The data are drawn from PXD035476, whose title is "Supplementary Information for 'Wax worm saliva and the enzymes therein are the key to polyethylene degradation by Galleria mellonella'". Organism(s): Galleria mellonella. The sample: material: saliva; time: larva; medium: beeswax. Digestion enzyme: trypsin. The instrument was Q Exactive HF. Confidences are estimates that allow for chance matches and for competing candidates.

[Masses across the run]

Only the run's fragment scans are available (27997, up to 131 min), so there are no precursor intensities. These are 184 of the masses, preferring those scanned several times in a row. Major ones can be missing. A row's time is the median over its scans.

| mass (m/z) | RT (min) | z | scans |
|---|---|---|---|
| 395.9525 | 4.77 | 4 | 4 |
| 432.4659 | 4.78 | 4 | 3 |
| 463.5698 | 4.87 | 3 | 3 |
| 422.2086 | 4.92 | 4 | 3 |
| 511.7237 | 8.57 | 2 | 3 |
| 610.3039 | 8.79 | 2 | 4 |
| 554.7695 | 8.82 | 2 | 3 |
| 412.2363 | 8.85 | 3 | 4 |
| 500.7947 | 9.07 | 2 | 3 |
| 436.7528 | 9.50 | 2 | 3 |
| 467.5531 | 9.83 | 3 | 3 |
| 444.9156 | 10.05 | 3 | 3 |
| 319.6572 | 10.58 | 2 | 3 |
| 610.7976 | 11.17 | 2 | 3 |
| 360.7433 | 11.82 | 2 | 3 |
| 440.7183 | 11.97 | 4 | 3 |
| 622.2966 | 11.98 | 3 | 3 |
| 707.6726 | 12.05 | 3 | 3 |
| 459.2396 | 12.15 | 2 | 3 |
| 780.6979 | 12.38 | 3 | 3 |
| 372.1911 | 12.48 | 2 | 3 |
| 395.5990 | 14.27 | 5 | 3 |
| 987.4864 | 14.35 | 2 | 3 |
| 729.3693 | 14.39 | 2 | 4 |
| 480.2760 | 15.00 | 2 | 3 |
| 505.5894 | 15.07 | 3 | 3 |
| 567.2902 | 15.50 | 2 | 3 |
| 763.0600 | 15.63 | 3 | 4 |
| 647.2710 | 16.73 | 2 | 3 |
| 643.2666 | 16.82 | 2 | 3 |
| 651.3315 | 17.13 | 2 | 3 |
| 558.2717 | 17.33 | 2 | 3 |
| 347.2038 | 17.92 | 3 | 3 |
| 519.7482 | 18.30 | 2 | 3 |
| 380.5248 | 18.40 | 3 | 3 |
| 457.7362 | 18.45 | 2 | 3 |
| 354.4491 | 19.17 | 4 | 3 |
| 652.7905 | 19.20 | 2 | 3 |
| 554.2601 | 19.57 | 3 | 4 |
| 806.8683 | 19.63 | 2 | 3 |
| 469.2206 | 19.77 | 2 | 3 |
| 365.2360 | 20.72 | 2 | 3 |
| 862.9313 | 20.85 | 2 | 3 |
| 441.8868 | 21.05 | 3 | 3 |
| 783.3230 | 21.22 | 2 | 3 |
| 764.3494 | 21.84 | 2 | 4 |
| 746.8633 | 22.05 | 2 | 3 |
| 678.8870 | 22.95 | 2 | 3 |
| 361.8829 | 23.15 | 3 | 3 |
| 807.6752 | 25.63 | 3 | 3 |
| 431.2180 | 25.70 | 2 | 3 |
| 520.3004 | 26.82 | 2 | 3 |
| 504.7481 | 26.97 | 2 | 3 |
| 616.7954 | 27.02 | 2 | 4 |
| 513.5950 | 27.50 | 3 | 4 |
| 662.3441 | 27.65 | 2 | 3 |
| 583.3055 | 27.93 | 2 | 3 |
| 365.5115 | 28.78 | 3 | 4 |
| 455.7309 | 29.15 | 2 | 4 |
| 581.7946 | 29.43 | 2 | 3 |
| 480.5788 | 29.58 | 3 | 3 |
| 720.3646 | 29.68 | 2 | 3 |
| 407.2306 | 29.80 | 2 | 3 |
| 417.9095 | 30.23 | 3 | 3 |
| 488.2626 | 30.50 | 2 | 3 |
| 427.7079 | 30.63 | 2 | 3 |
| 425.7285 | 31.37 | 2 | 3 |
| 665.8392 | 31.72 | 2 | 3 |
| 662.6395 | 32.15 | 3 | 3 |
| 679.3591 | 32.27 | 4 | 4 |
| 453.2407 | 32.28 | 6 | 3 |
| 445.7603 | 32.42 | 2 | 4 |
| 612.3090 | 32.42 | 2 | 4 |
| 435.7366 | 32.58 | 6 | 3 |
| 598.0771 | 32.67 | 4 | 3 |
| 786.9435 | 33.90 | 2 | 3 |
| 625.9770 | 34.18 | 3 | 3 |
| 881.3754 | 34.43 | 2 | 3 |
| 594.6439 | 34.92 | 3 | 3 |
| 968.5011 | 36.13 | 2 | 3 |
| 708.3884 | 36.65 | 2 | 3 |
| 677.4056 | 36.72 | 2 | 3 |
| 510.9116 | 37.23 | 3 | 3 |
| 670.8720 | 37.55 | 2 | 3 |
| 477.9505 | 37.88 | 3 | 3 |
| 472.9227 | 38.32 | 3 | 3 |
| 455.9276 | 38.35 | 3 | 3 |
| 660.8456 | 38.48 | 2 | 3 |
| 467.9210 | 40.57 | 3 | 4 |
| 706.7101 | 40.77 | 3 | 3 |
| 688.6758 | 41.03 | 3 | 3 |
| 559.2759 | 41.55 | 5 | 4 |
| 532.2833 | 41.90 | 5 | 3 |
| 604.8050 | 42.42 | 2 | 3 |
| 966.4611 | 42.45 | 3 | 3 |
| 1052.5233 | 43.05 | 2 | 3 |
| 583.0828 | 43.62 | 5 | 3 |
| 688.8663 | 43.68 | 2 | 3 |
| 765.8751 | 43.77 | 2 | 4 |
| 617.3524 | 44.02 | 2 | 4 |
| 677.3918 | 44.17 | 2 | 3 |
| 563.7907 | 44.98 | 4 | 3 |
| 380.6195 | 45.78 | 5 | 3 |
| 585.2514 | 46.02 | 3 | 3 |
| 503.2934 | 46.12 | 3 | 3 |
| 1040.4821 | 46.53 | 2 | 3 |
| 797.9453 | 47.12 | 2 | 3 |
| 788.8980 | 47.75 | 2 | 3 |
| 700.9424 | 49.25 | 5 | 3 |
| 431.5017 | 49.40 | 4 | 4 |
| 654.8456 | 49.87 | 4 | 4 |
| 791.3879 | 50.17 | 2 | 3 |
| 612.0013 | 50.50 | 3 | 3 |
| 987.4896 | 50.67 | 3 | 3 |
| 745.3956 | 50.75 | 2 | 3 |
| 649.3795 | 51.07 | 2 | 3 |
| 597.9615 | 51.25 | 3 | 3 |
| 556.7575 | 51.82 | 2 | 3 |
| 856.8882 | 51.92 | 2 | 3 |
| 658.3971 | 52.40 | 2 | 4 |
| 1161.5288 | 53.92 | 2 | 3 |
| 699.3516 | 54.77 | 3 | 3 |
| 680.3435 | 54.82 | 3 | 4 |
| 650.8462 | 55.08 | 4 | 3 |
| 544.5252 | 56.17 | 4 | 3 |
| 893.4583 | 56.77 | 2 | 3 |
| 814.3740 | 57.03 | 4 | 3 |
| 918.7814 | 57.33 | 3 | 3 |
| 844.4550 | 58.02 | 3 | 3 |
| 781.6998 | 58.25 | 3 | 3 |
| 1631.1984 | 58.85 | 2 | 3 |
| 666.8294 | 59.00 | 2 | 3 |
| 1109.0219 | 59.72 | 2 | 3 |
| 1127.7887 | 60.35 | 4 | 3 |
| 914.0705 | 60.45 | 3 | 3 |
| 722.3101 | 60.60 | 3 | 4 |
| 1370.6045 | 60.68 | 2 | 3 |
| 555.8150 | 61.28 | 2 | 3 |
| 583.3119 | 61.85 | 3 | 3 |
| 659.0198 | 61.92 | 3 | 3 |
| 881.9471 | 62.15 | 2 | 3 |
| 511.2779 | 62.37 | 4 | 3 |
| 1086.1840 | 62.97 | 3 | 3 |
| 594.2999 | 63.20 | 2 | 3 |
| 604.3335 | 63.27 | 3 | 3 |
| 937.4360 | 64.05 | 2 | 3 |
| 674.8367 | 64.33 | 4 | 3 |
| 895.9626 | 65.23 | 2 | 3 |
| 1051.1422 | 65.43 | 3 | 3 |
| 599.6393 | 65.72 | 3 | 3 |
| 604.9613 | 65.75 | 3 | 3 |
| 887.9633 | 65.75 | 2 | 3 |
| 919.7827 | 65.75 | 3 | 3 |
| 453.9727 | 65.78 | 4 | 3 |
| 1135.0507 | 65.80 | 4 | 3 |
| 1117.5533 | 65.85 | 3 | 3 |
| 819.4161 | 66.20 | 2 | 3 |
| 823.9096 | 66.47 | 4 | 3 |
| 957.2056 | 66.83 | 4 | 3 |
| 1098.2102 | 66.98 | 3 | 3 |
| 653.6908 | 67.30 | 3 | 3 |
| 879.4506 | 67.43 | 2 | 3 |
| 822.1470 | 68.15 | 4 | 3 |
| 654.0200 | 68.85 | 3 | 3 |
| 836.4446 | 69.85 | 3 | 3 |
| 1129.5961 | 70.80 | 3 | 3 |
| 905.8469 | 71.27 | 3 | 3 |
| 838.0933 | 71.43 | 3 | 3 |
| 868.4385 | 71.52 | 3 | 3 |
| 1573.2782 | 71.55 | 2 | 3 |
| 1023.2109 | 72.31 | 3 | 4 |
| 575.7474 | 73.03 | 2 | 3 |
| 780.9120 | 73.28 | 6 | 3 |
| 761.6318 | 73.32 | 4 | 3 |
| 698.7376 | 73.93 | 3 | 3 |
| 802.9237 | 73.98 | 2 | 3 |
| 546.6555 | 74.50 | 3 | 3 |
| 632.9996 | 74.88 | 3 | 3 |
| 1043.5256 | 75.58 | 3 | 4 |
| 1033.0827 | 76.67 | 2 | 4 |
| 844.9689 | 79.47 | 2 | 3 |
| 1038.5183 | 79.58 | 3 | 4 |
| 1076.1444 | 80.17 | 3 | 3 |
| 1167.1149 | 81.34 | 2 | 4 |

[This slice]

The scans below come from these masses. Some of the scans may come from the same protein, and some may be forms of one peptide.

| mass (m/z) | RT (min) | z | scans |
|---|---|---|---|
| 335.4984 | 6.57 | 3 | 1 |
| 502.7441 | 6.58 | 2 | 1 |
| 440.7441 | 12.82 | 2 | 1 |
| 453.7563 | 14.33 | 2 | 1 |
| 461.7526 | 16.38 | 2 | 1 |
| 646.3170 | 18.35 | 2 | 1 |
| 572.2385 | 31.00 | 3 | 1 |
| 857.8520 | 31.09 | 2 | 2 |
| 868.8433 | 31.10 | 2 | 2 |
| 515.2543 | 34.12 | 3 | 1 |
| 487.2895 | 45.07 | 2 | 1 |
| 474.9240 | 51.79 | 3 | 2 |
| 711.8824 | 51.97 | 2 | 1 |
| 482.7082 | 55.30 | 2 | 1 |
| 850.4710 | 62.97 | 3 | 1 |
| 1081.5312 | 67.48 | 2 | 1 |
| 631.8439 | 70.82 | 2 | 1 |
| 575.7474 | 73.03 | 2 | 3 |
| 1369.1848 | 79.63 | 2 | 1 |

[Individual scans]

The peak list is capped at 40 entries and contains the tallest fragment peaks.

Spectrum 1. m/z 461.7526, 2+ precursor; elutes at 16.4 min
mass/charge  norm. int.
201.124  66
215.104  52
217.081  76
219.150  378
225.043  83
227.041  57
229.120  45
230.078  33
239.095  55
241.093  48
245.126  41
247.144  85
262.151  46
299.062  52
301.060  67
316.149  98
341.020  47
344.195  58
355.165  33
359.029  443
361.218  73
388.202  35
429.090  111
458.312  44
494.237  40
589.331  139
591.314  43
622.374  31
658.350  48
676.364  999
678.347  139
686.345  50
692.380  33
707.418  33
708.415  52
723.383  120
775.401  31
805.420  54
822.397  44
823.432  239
Putative peptide: VFSEVVSR
Assignment confidence: 0.85
Other contenders: something unlisted (0.15)
Peak annotations: y2 262.15, y3 361.22, y5 589.33, y6 676.36, y7 823.43, b2 247.14, y2-NH3 245.13, y3-NH3 344.20, y6-H2O 658.35, y7-H2O 805.42, a2 219.15, EV-CO internal 201.12, SE internal 217.08, EV internal 229.12, SEV internal 316.15

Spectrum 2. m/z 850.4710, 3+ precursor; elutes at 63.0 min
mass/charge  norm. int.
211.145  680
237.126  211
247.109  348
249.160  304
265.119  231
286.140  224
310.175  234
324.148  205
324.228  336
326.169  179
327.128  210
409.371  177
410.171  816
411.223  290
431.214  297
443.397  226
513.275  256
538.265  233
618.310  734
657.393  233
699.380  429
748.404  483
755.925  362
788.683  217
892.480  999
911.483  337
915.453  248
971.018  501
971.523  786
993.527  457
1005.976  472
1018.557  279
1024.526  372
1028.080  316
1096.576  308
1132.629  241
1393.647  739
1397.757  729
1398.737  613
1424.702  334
Putative peptide: IGDPLLSETLIGPLHTPAALETYK
Assignment confidence: 0.90
Peak annotations: y2 310.18, y3 411.22, y8 892.48, y9 993.53, y13 1397.76, y13++ 699.38, y14++ 755.93, y18++ 971.02, y21++ 1132.63, b3 286.14, y19-H2O++ 1018.56, PLL internal 324.23, DPL internal 326.17, LSET internal 431.21, y18++ isotope 971.52

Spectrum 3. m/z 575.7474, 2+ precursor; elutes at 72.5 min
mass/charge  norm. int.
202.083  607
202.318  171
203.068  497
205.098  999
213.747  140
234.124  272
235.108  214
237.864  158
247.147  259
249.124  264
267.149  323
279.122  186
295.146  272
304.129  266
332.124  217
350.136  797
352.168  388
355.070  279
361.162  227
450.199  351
Putative peptide: SDFFTSNFW
Assignment confidence: 0.95
Peak annotations: y1 205.10, y2 352.17, b2 203.07, b3 350.14, b3-H2O 332.12, SN internal 202.08, FT internal 249.12, FF-CO internal 267.15, FF internal 295.15, FTSN internal 450.20

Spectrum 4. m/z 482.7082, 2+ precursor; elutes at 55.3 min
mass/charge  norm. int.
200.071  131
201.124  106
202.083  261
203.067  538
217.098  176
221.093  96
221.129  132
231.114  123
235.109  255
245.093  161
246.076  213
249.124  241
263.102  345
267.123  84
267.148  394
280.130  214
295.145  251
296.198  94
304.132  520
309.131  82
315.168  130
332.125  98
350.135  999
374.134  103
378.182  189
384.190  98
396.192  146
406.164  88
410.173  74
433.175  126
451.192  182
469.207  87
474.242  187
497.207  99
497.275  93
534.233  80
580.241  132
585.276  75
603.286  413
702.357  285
Putative peptide: SDFFTSNF
Assignment confidence: 0.95
Peak annotations: y2 280.13, b2 203.07, b3 350.14, b4 497.21, y2-NH3 263.10, b3-H2O 332.13, b5-H2O 580.24, a4 469.21, FFT-H2O internal 378.18, FFT internal 396.19, DFF internal 410.17

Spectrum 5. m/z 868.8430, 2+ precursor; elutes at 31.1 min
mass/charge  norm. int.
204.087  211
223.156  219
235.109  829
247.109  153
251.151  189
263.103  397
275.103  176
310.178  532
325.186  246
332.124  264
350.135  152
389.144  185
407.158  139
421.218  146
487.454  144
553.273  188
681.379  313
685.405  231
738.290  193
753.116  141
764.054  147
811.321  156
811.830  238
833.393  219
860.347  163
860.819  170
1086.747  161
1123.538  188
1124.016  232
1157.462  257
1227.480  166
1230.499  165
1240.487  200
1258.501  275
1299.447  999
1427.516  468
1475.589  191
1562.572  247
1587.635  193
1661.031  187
Putative peptide: DFSETSC(cam)AYTDQYK and a sodium ion in place of a proton (+21.982 Da), position not fixed by the fragments
Assignment confidence: 0.90
Peak annotations: y2 310.18, y9 1157.46, y10 1258.50, y13++ 811.32, b2 263.10, b3 350.14, b11 1299.45, b12 1427.52, y10-H2O 1240.49, b3-H2O 332.12, a2 235.11, y13++ isotope 811.83

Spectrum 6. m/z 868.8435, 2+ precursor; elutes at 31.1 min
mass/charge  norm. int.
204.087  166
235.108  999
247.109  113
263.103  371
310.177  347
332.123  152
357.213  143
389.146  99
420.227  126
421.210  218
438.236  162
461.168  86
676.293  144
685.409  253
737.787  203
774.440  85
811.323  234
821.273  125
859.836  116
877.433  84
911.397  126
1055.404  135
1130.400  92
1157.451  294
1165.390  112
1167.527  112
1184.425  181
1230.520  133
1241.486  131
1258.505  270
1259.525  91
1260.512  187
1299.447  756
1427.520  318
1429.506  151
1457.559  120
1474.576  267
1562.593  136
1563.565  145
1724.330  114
Same precursor as scan 5 and at about the same time. Recurring here: that scan's b2, b11, y2, y9, y10 and y13++.
Putative peptide: DFSETSC(cam)AYTDQYK plus a sodium ion in place of a proton (+21.982 Da), site not determined
Assignment confidence: 0.90
Peak annotations: y2 310.18, y3 438.24, y5 676.29, y9 1157.45, y10 1258.51, y12 1474.58, y12++ 737.79, y13++ 811.32, b2 263.10, b11 1299.45, y3-H2O 420.23, y3-NH3 421.21, y10-NH3 1241.49, y12-NH3 1457.56, b3-H2O 332.12, b4-H2O 461.17, a2 235.11, precursor-H2O++ 859.84

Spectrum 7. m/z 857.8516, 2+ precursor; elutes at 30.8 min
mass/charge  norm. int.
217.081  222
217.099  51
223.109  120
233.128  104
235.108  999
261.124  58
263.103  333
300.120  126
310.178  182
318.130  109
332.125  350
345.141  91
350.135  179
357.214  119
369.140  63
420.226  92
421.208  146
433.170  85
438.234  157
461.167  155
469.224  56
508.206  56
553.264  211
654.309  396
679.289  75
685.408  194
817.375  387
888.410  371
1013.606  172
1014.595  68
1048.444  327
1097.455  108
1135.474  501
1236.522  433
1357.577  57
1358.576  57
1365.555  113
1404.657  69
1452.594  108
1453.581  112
Relative to scan 5, this peptide measures about 21.98 Da lighter. Shared peaks include scan 5's b2, b3 and y2. Shifted by that mass: that scan's y9 to 1135.47, y10 to 1236.52.
Putative peptide: DFSETSC(cam)AYTDQYK
Assignment confidence: 0.99
Peak annotations: y2 310.18, y3 438.23, y4 553.26, y5 654.31, y6 817.38, y7 888.41, y8 1048.44, y9 1135.47, y10 1236.52, y11 1365.56, y12 1452.59, b2 263.10, b3 350.14, y3-H2O 420.23, y3-NH3 421.21, b3-H2O 332.13, b4-H2O 461.17, a2 235.11, SE internal 217.08, SET-H2O internal 300.12, SET internal 318.13, TDQ internal 345.14, YTDQ internal 508.21

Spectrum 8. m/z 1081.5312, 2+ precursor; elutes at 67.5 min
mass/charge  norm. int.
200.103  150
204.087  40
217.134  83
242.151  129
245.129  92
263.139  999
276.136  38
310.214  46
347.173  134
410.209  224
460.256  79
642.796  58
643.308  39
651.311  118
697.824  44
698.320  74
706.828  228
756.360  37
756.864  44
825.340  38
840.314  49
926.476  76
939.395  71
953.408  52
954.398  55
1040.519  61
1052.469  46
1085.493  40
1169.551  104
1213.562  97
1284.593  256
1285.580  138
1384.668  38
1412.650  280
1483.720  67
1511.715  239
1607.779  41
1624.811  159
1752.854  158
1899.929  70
Putative peptide: AQFIISHENEDQVLQFPF
Assignment confidence: 0.99
Peak annotations: y2 263.14, y3 410.21, b2 200.10, b3 347.17, b4 460.26, b8 926.48, b9 1040.52, b10 1169.55, b11 1284.59, b11++ 642.80, b12 1412.65, b12++ 706.83, b13 1511.72, b13++ 756.36, b14 1624.81, b15 1752.85, b16 1899.93, y2-H2O 245.13, b12-H2O++ 697.82, b12-NH3++ 698.32, b14-NH3 1607.78, a13 1483.72, LQ internal 242.15, QF internal 276.14, b13++ isotope 756.86

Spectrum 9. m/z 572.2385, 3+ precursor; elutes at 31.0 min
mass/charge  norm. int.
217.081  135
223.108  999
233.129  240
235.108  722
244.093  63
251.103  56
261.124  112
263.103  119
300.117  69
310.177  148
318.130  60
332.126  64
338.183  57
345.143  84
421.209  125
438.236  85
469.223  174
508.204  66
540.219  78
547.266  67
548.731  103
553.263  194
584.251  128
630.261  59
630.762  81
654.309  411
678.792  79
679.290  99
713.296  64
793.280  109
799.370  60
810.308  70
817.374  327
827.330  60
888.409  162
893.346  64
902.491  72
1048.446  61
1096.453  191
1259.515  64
The same neutral mass as scan 7, in a different charge state and at about the same time. The peaks in common include scan 7's b2, y2, y3, y4, y5, y6, y7 and y8.
Putative peptide: DFSETSC(cam)AYTDQYK
Assignment confidence: 0.99
Peak annotations: y2 310.18, y3 438.24, y4 553.26, y5 654.31, y6 817.37, y7 888.41, y8 1048.45, b2 263.10, y3-NH3 421.21, y6-H2O 799.37, b3-H2O 332.13, a2 235.11, SE internal 217.08, DQ internal 244.09, SET-H2O internal 300.12, SET internal 318.13, TDQ internal 345.14, YTDQ internal 508.20

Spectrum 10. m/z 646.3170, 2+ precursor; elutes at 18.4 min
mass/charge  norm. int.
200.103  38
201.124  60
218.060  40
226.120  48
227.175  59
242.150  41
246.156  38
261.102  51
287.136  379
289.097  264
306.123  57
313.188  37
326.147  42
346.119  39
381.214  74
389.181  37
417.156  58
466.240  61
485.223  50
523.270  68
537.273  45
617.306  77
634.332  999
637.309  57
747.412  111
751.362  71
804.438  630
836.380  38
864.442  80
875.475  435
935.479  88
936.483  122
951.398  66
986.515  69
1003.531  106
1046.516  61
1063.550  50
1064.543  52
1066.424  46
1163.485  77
Putative peptide: AGC(cam)QAGLPAGYAR
Assignment confidence: 0.99
Peak annotations: y2 246.16, y4 466.24, y5 537.27, y6 634.33, y7 747.41, y8 804.44, y9 875.48, y10 1003.53, b3 289.10, b4 417.16, y6-NH3 617.31, y10-NH3 986.52, a3 261.10, precursor-H2O++ 637.31, QA internal 200.10, GC(cam) internal 218.06, PAG internal 226.12, AGL internal 242.15, GC(cam)Q internal 346.12, PAGY internal 389.18

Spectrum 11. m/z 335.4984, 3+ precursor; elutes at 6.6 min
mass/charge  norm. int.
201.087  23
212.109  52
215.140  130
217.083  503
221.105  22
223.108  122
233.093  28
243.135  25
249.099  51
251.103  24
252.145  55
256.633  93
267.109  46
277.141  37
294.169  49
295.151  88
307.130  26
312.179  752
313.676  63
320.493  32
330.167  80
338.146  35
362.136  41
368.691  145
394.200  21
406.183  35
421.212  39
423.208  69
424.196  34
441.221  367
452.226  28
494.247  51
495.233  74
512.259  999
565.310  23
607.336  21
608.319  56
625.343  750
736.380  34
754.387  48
Putative peptide: YSELAEHR
Assignment confidence: 0.99
Peak annotations: y2 312.18, y3 441.22, y4 512.26, y4++ 256.63, y5 625.34, y6 754.39, y7++ 421.21, b2 251.10, y2-H2O 294.17, y2-NH3 295.15, y3-H2O 423.21, y3-NH3 424.20, y3-H2O++ 212.11, y4-H2O 494.25, y4-NH3 495.23, y5-H2O 607.34, y5-NH3 608.32, y6-H2O 736.38, y6-H2O++ 368.69, b2-H2O 233.09, b3-H2O 362.14, a2 223.11, AE internal 201.09, EL-CO internal 215.14, SE internal 217.08, EL internal 243.14, EH-H2O internal 249.10, EH internal 267.11, SEL internal 330.17, AEH internal 338.15

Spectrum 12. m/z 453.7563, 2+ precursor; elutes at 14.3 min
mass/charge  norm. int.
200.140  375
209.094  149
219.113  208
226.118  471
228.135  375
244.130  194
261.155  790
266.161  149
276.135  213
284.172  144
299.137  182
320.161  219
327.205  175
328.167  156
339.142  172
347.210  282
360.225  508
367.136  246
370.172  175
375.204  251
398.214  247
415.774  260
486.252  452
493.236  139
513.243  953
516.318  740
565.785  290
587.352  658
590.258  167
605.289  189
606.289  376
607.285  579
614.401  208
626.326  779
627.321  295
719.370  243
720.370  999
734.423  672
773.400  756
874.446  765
Putative peptide: TAFAGVVNK
Assignment confidence: 0.99
Peak annotations: y2 261.16, y3 360.23, y5 516.32, y6 587.35, y7 734.42, b3 320.16, y2-NH3 244.13, AGV internal 228.14, FAG internal 276.14, AGVV internal 327.21, FAGV internal 375.20

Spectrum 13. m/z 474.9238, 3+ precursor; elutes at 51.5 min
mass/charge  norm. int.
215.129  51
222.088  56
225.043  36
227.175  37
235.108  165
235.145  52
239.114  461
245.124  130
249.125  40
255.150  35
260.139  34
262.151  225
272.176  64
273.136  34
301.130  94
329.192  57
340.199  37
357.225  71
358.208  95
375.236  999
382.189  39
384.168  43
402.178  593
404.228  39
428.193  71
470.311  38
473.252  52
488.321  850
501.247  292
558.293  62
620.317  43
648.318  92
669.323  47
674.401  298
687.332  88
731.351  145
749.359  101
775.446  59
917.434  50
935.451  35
Putative peptide: THYVFTWILSR
Assignment confidence: 0.99
Peak annotations: y2 262.15, y3 375.24, y4 488.32, y5 674.40, y6 775.45, b2 239.11, b3 402.18, b4 501.25, b5 648.32, b6 749.36, b7 935.45, y2-NH3 245.12, y3-H2O 357.23, y3-NH3 358.21, y4-H2O 470.31, y5-NH3++ 329.19, b3-H2O 384.17, b6-H2O 731.35, b7-H2O 917.43, a4 473.25, a5 620.32, IL internal 227.18, FT internal 249.13, HY-CO internal 273.14, HY internal 301.13

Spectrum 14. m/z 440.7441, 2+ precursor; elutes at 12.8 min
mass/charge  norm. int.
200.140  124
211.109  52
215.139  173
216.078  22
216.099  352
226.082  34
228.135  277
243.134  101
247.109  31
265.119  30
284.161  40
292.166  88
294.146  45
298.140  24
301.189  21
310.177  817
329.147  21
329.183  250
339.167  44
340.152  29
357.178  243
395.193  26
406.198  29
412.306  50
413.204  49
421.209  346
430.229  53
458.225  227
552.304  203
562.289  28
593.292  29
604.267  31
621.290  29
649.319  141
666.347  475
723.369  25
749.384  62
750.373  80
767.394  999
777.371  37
Putative peptide: ITNLEYK
Assignment confidence: 0.60
Other contenders: something unlisted (0.40)
Peak annotations: y2 310.18, y4 552.30, y5 666.35, y6 767.39, b2 215.14, b3 329.18, y2-H2O 292.17, y3-H2O 421.21, y5-NH3 649.32, y6-H2O 749.38, y6-NH3 750.37, a3 301.19, NL-CO internal 200.14, TN internal 216.10, NL internal 228.14, LE internal 243.13, NLE-H2O internal 339.17, NLE internal 357.18, LEY internal 406.20, TNLE internal 458.23

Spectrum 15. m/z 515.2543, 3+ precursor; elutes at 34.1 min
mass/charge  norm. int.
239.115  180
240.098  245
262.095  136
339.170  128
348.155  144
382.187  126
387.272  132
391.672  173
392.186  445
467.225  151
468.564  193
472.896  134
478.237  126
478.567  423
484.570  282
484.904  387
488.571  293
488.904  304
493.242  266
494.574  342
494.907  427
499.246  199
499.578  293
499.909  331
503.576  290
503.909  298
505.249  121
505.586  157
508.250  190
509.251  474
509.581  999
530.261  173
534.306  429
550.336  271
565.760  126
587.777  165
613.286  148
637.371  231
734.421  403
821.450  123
Putative peptide: no peptide assigned

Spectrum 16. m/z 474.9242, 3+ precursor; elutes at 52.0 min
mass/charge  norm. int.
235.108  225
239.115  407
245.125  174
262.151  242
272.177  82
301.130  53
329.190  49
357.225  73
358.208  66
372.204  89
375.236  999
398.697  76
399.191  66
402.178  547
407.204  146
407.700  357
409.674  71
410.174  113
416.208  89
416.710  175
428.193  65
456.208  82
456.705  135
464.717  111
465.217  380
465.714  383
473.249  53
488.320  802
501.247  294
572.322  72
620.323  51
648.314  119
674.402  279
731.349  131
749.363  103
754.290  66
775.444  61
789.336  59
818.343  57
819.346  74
Same precursor as scan 13. Recurring here: scan 13's b4, b5, b6, y2, y3, y4, y5 and y6.
Putative peptide: THYVFTWILSR
Assignment confidence: 0.99
Peak annotations: y2 262.15, y3 375.24, y4 488.32, y5 674.40, y6 775.44, b2 239.12, b3 402.18, b4 501.25, b5 648.31, b6 749.36, y2-NH3 245.13, y3-H2O 357.23, y3-NH3 358.21, y5-NH3++ 329.19, b6-H2O 731.35, a4 473.25, a5 620.32, HY internal 301.13

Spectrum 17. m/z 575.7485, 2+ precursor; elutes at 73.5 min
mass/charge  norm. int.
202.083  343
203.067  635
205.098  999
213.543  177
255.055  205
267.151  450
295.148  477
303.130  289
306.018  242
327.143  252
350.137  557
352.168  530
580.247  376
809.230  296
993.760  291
Same precursor as scan 3. Recurring here: that scan's b2, b3, y1 and y2.
Putative peptide: SDFFTSNFW
Assignment confidence: 0.99
Peak annotations: y1 205.10, y2 352.17, b2 203.07, b3 350.14, b5-H2O 580.25, SN internal 202.08, TSN internal 303.13

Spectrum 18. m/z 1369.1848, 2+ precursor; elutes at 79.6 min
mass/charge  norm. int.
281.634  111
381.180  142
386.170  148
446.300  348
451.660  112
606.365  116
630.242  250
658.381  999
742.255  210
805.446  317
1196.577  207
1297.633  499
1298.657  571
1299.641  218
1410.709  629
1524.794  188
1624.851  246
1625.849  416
Putative peptide: no reliable match

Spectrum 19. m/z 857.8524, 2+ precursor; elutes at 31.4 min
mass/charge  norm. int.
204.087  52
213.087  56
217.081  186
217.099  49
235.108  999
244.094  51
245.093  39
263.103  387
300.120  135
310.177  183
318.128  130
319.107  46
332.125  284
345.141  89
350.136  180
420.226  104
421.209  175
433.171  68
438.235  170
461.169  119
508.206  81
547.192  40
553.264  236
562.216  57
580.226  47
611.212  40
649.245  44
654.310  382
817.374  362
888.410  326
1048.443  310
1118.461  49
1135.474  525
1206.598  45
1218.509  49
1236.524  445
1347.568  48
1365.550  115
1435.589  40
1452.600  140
The same precursor as scan 7. Recurring here: scan 7's y4, y5, y6, y7, y8, y9, y10 and y12.
Putative peptide: DFSETSC(cam)AYTDQYK
Assignment confidence: 0.99
Peak annotations: y2 310.18, y3 438.24, y4 553.26, y5 654.31, y6 817.37, y7 888.41, y8 1048.44, y9 1135.47, y10 1236.52, y12 1452.60, b2 263.10, b3 350.14, b5 580.23, y3-H2O 420.23, y3-NH3 421.21, y10-H2O 1218.51, b2-H2O 245.09, b3-H2O 332.13, b4-H2O 461.17, b5-H2O 562.22, b6-H2O 649.25, a2 235.11, SE internal 217.08, DQ internal 244.09, SET-H2O internal 300.12, SET internal 318.13, SC(cam)A internal 319.11, TDQ internal 345.14, YTDQ internal 508.21

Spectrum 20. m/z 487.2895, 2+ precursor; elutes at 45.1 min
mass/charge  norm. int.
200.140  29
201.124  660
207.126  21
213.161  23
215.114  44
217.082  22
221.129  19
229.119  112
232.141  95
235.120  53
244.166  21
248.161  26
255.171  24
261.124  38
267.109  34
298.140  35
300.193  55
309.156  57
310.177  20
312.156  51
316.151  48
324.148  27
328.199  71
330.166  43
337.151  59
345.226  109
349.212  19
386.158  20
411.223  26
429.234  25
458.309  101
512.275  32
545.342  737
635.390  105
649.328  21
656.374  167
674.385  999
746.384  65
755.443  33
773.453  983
Putative peptide: SLVESLLGR
Assignment confidence: 0.99
Peak annotations: y2 232.14, y3 345.23, y4 458.31, y5 545.34, y6 674.39, y7 773.45, b2 201.12, b3 300.19, b4 429.23, y2-NH3 215.11, y3-NH3 328.20, y6-H2O 656.37, y7-H2O 755.44, b4-H2O 411.22, LV internal 213.16, ES internal 217.08, VE internal 229.12, VES-H2O internal 298.14, ESL-H2O internal 312.16, VES internal 316.15, ESL internal 330.17

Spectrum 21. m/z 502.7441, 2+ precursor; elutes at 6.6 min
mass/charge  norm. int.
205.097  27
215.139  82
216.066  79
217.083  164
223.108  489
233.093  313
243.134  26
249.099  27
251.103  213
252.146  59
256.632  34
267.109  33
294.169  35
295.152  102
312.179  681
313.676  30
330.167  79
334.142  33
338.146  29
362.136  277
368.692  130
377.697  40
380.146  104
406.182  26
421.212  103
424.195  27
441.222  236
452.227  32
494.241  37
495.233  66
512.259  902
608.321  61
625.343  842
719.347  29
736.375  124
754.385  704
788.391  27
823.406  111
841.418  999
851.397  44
The same neutral mass as scan 11, at another charge and at about the same time. The peaks in common include that scan's b2, y2, y3, y4, y4++, y5, y6 and y7++.
Putative peptide: YSELAEHR
Assignment confidence: 0.99
Peak annotations: y2 312.18, y3 441.22, y4 512.26, y4++ 256.63, y5 625.34, y6 754.39, y6++ 377.70, y7 841.42, y7++ 421.21, b2 251.10, b3 380.15, y2-H2O 294.17, y2-NH3 295.15, y3-NH3 424.20, y4-NH3 495.23, y5-NH3 608.32, y6-H2O 736.38, y6-H2O++ 368.69, y7-H2O 823.41, b2-H2O 233.09, b3-H2O 362.14, a2 223.11, EL-CO internal 215.14, SE internal 217.08, EL internal 243.13, EH-H2O internal 249.10, EH internal 267.11, SEL internal 330.17, AEH internal 338.15

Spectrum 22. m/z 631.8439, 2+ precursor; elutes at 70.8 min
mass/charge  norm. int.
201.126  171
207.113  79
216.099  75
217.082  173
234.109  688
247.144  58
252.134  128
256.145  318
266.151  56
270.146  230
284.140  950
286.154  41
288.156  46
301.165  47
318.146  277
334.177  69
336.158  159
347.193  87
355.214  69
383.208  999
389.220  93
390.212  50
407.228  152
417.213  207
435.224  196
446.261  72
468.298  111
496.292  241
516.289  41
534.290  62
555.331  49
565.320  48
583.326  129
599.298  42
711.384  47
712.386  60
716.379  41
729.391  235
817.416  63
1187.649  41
Putative peptide: VTSFVPWVLSQ
Assignment confidence: 0.99
Peak annotations: y2 234.11, y3 347.19, y4 446.26, y6 729.39, b2 201.13, b3 288.16, b4 435.22, b5 534.29, b7 817.42, y2-H2O 216.10, y2-NH3 217.08, y6-H2O 711.38, b3-H2O 270.15, b4-H2O 417.21, b5-H2O 516.29, a4 407.23, TSF-H2O internal 318.15, SFV internal 334.18, TSF internal 336.16, VPW internal 383.21, PWVL internal 496.29, PWVLS internal 583.33

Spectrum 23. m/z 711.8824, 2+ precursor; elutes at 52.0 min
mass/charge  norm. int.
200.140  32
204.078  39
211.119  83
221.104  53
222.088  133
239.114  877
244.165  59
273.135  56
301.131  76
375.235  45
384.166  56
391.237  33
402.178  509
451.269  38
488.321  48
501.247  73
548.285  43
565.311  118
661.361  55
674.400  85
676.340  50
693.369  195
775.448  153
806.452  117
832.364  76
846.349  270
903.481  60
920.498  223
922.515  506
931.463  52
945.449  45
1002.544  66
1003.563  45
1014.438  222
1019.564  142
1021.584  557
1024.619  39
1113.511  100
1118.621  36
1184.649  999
Same neutral mass as scan 16, in a different charge state and at about the same time. The peaks in common include that scan's b2, b3, b4, y3, y4, y5 and y6.
Putative peptide: THYVFTWILSR
Assignment confidence: 0.99
Peak annotations: y3 375.24, y4 488.32, y5 674.40, y6 775.45, y7 922.52, y8 1021.58, y9 1184.65, y10++ 661.36, b2 239.11, b3 402.18, b4 501.25, b2-H2O 221.10, b3-H2O 384.17, a2 211.12, HY-CO internal 273.14, HY internal 301.13, FTWI internal 548.29

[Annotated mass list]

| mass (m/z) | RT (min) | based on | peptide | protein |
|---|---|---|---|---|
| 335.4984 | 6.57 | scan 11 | YSELAEHR | Insecticyanin-A-like (A0ABM3MZ02) |
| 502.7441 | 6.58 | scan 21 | YSELAEHR | Insecticyanin-A-like (A0ABM3MZ02) |
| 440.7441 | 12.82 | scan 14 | ITNLEYK (uncertain) | - |
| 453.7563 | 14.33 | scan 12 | TAFAGVVNK | aldehyde dehydrogenase (NAD(+)) (A0A6J1WXC9) |
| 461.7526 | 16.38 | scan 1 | VFSEVVSR | aldehyde dehydrogenase (NAD(+)) (A0A6J1WXC9) |
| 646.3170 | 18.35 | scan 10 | AGC(cam)QAGLPAGYAR | Brachyurin-like (A0A6J1WFC2) |
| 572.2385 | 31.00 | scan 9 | DFSETSC(cam)AYTDQYK | Insecticyanin-A-like (A0ABM3MZ02) |
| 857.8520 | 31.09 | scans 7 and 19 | DFSETSC(cam)AYTDQYK | Insecticyanin-A-like (A0ABM3MZ02) |
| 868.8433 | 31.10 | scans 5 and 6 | DFSETSC(cam)AYTDQYK plus a sodium ion in place of a proton (+21.982 Da), site not determined | Insecticyanin-A-like (A0ABM3MZ02) |
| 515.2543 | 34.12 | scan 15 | no label | - |
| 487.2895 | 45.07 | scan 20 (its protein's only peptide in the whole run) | SLVESLLGR | V-type proton ATPase subunit E (A0A6J1X5F4) (rests on one peptide) |
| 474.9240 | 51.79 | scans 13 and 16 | THYVFTWILSR | Insecticyanin-A-like (A0ABM3MZ02) |
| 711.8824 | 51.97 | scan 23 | THYVFTWILSR | Insecticyanin-A-like (A0ABM3MZ02) |
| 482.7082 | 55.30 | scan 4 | SDFFTSNF | Insecticyanin-A-like (A0ABM3MZ02) |
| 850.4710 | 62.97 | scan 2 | IGDPLLSETLIGPLHTPAALETYK | aldehyde dehydrogenase (NAD(+)) (A0A6J1WXC9) |
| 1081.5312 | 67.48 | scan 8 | AQFIISHENEDQVLQFPF | Insecticyanin-A-like (A0ABM3MZ02) |
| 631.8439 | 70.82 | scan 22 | VTSFVPWVLSQ | Brachyurin-like (A0A6J1WFC2) |
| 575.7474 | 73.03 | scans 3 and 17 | SDFFTSNFW | Insecticyanin-A-like (A0ABM3MZ02) |
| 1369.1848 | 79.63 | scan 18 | no label | - |

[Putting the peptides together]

- Scans 1, 2 and 12: 3 peptides of aldehyde dehydrogenase (NAD(+)) (LOC113517218, A0A6J1WXC9). These scans cover residues 335-342 and 345-377 of its 536 residues.
- Scans 3, 4, 5, 6, 7, 8, 9, 11, 13, 16, 17, 19, 21 and 23: 6 peptides of Insecticyanin-A-like (LOC113522219, A0ABM3MZ02). These scans cover residues 102-119, 144-154, 174-181 and 188-210 of its 210 residues.
- Scans 10 and 22: 2 peptides of Brachyurin-like (LOC113512792, A0A6J1WFC2). These scans cover residues 269-292 of its 292 residues.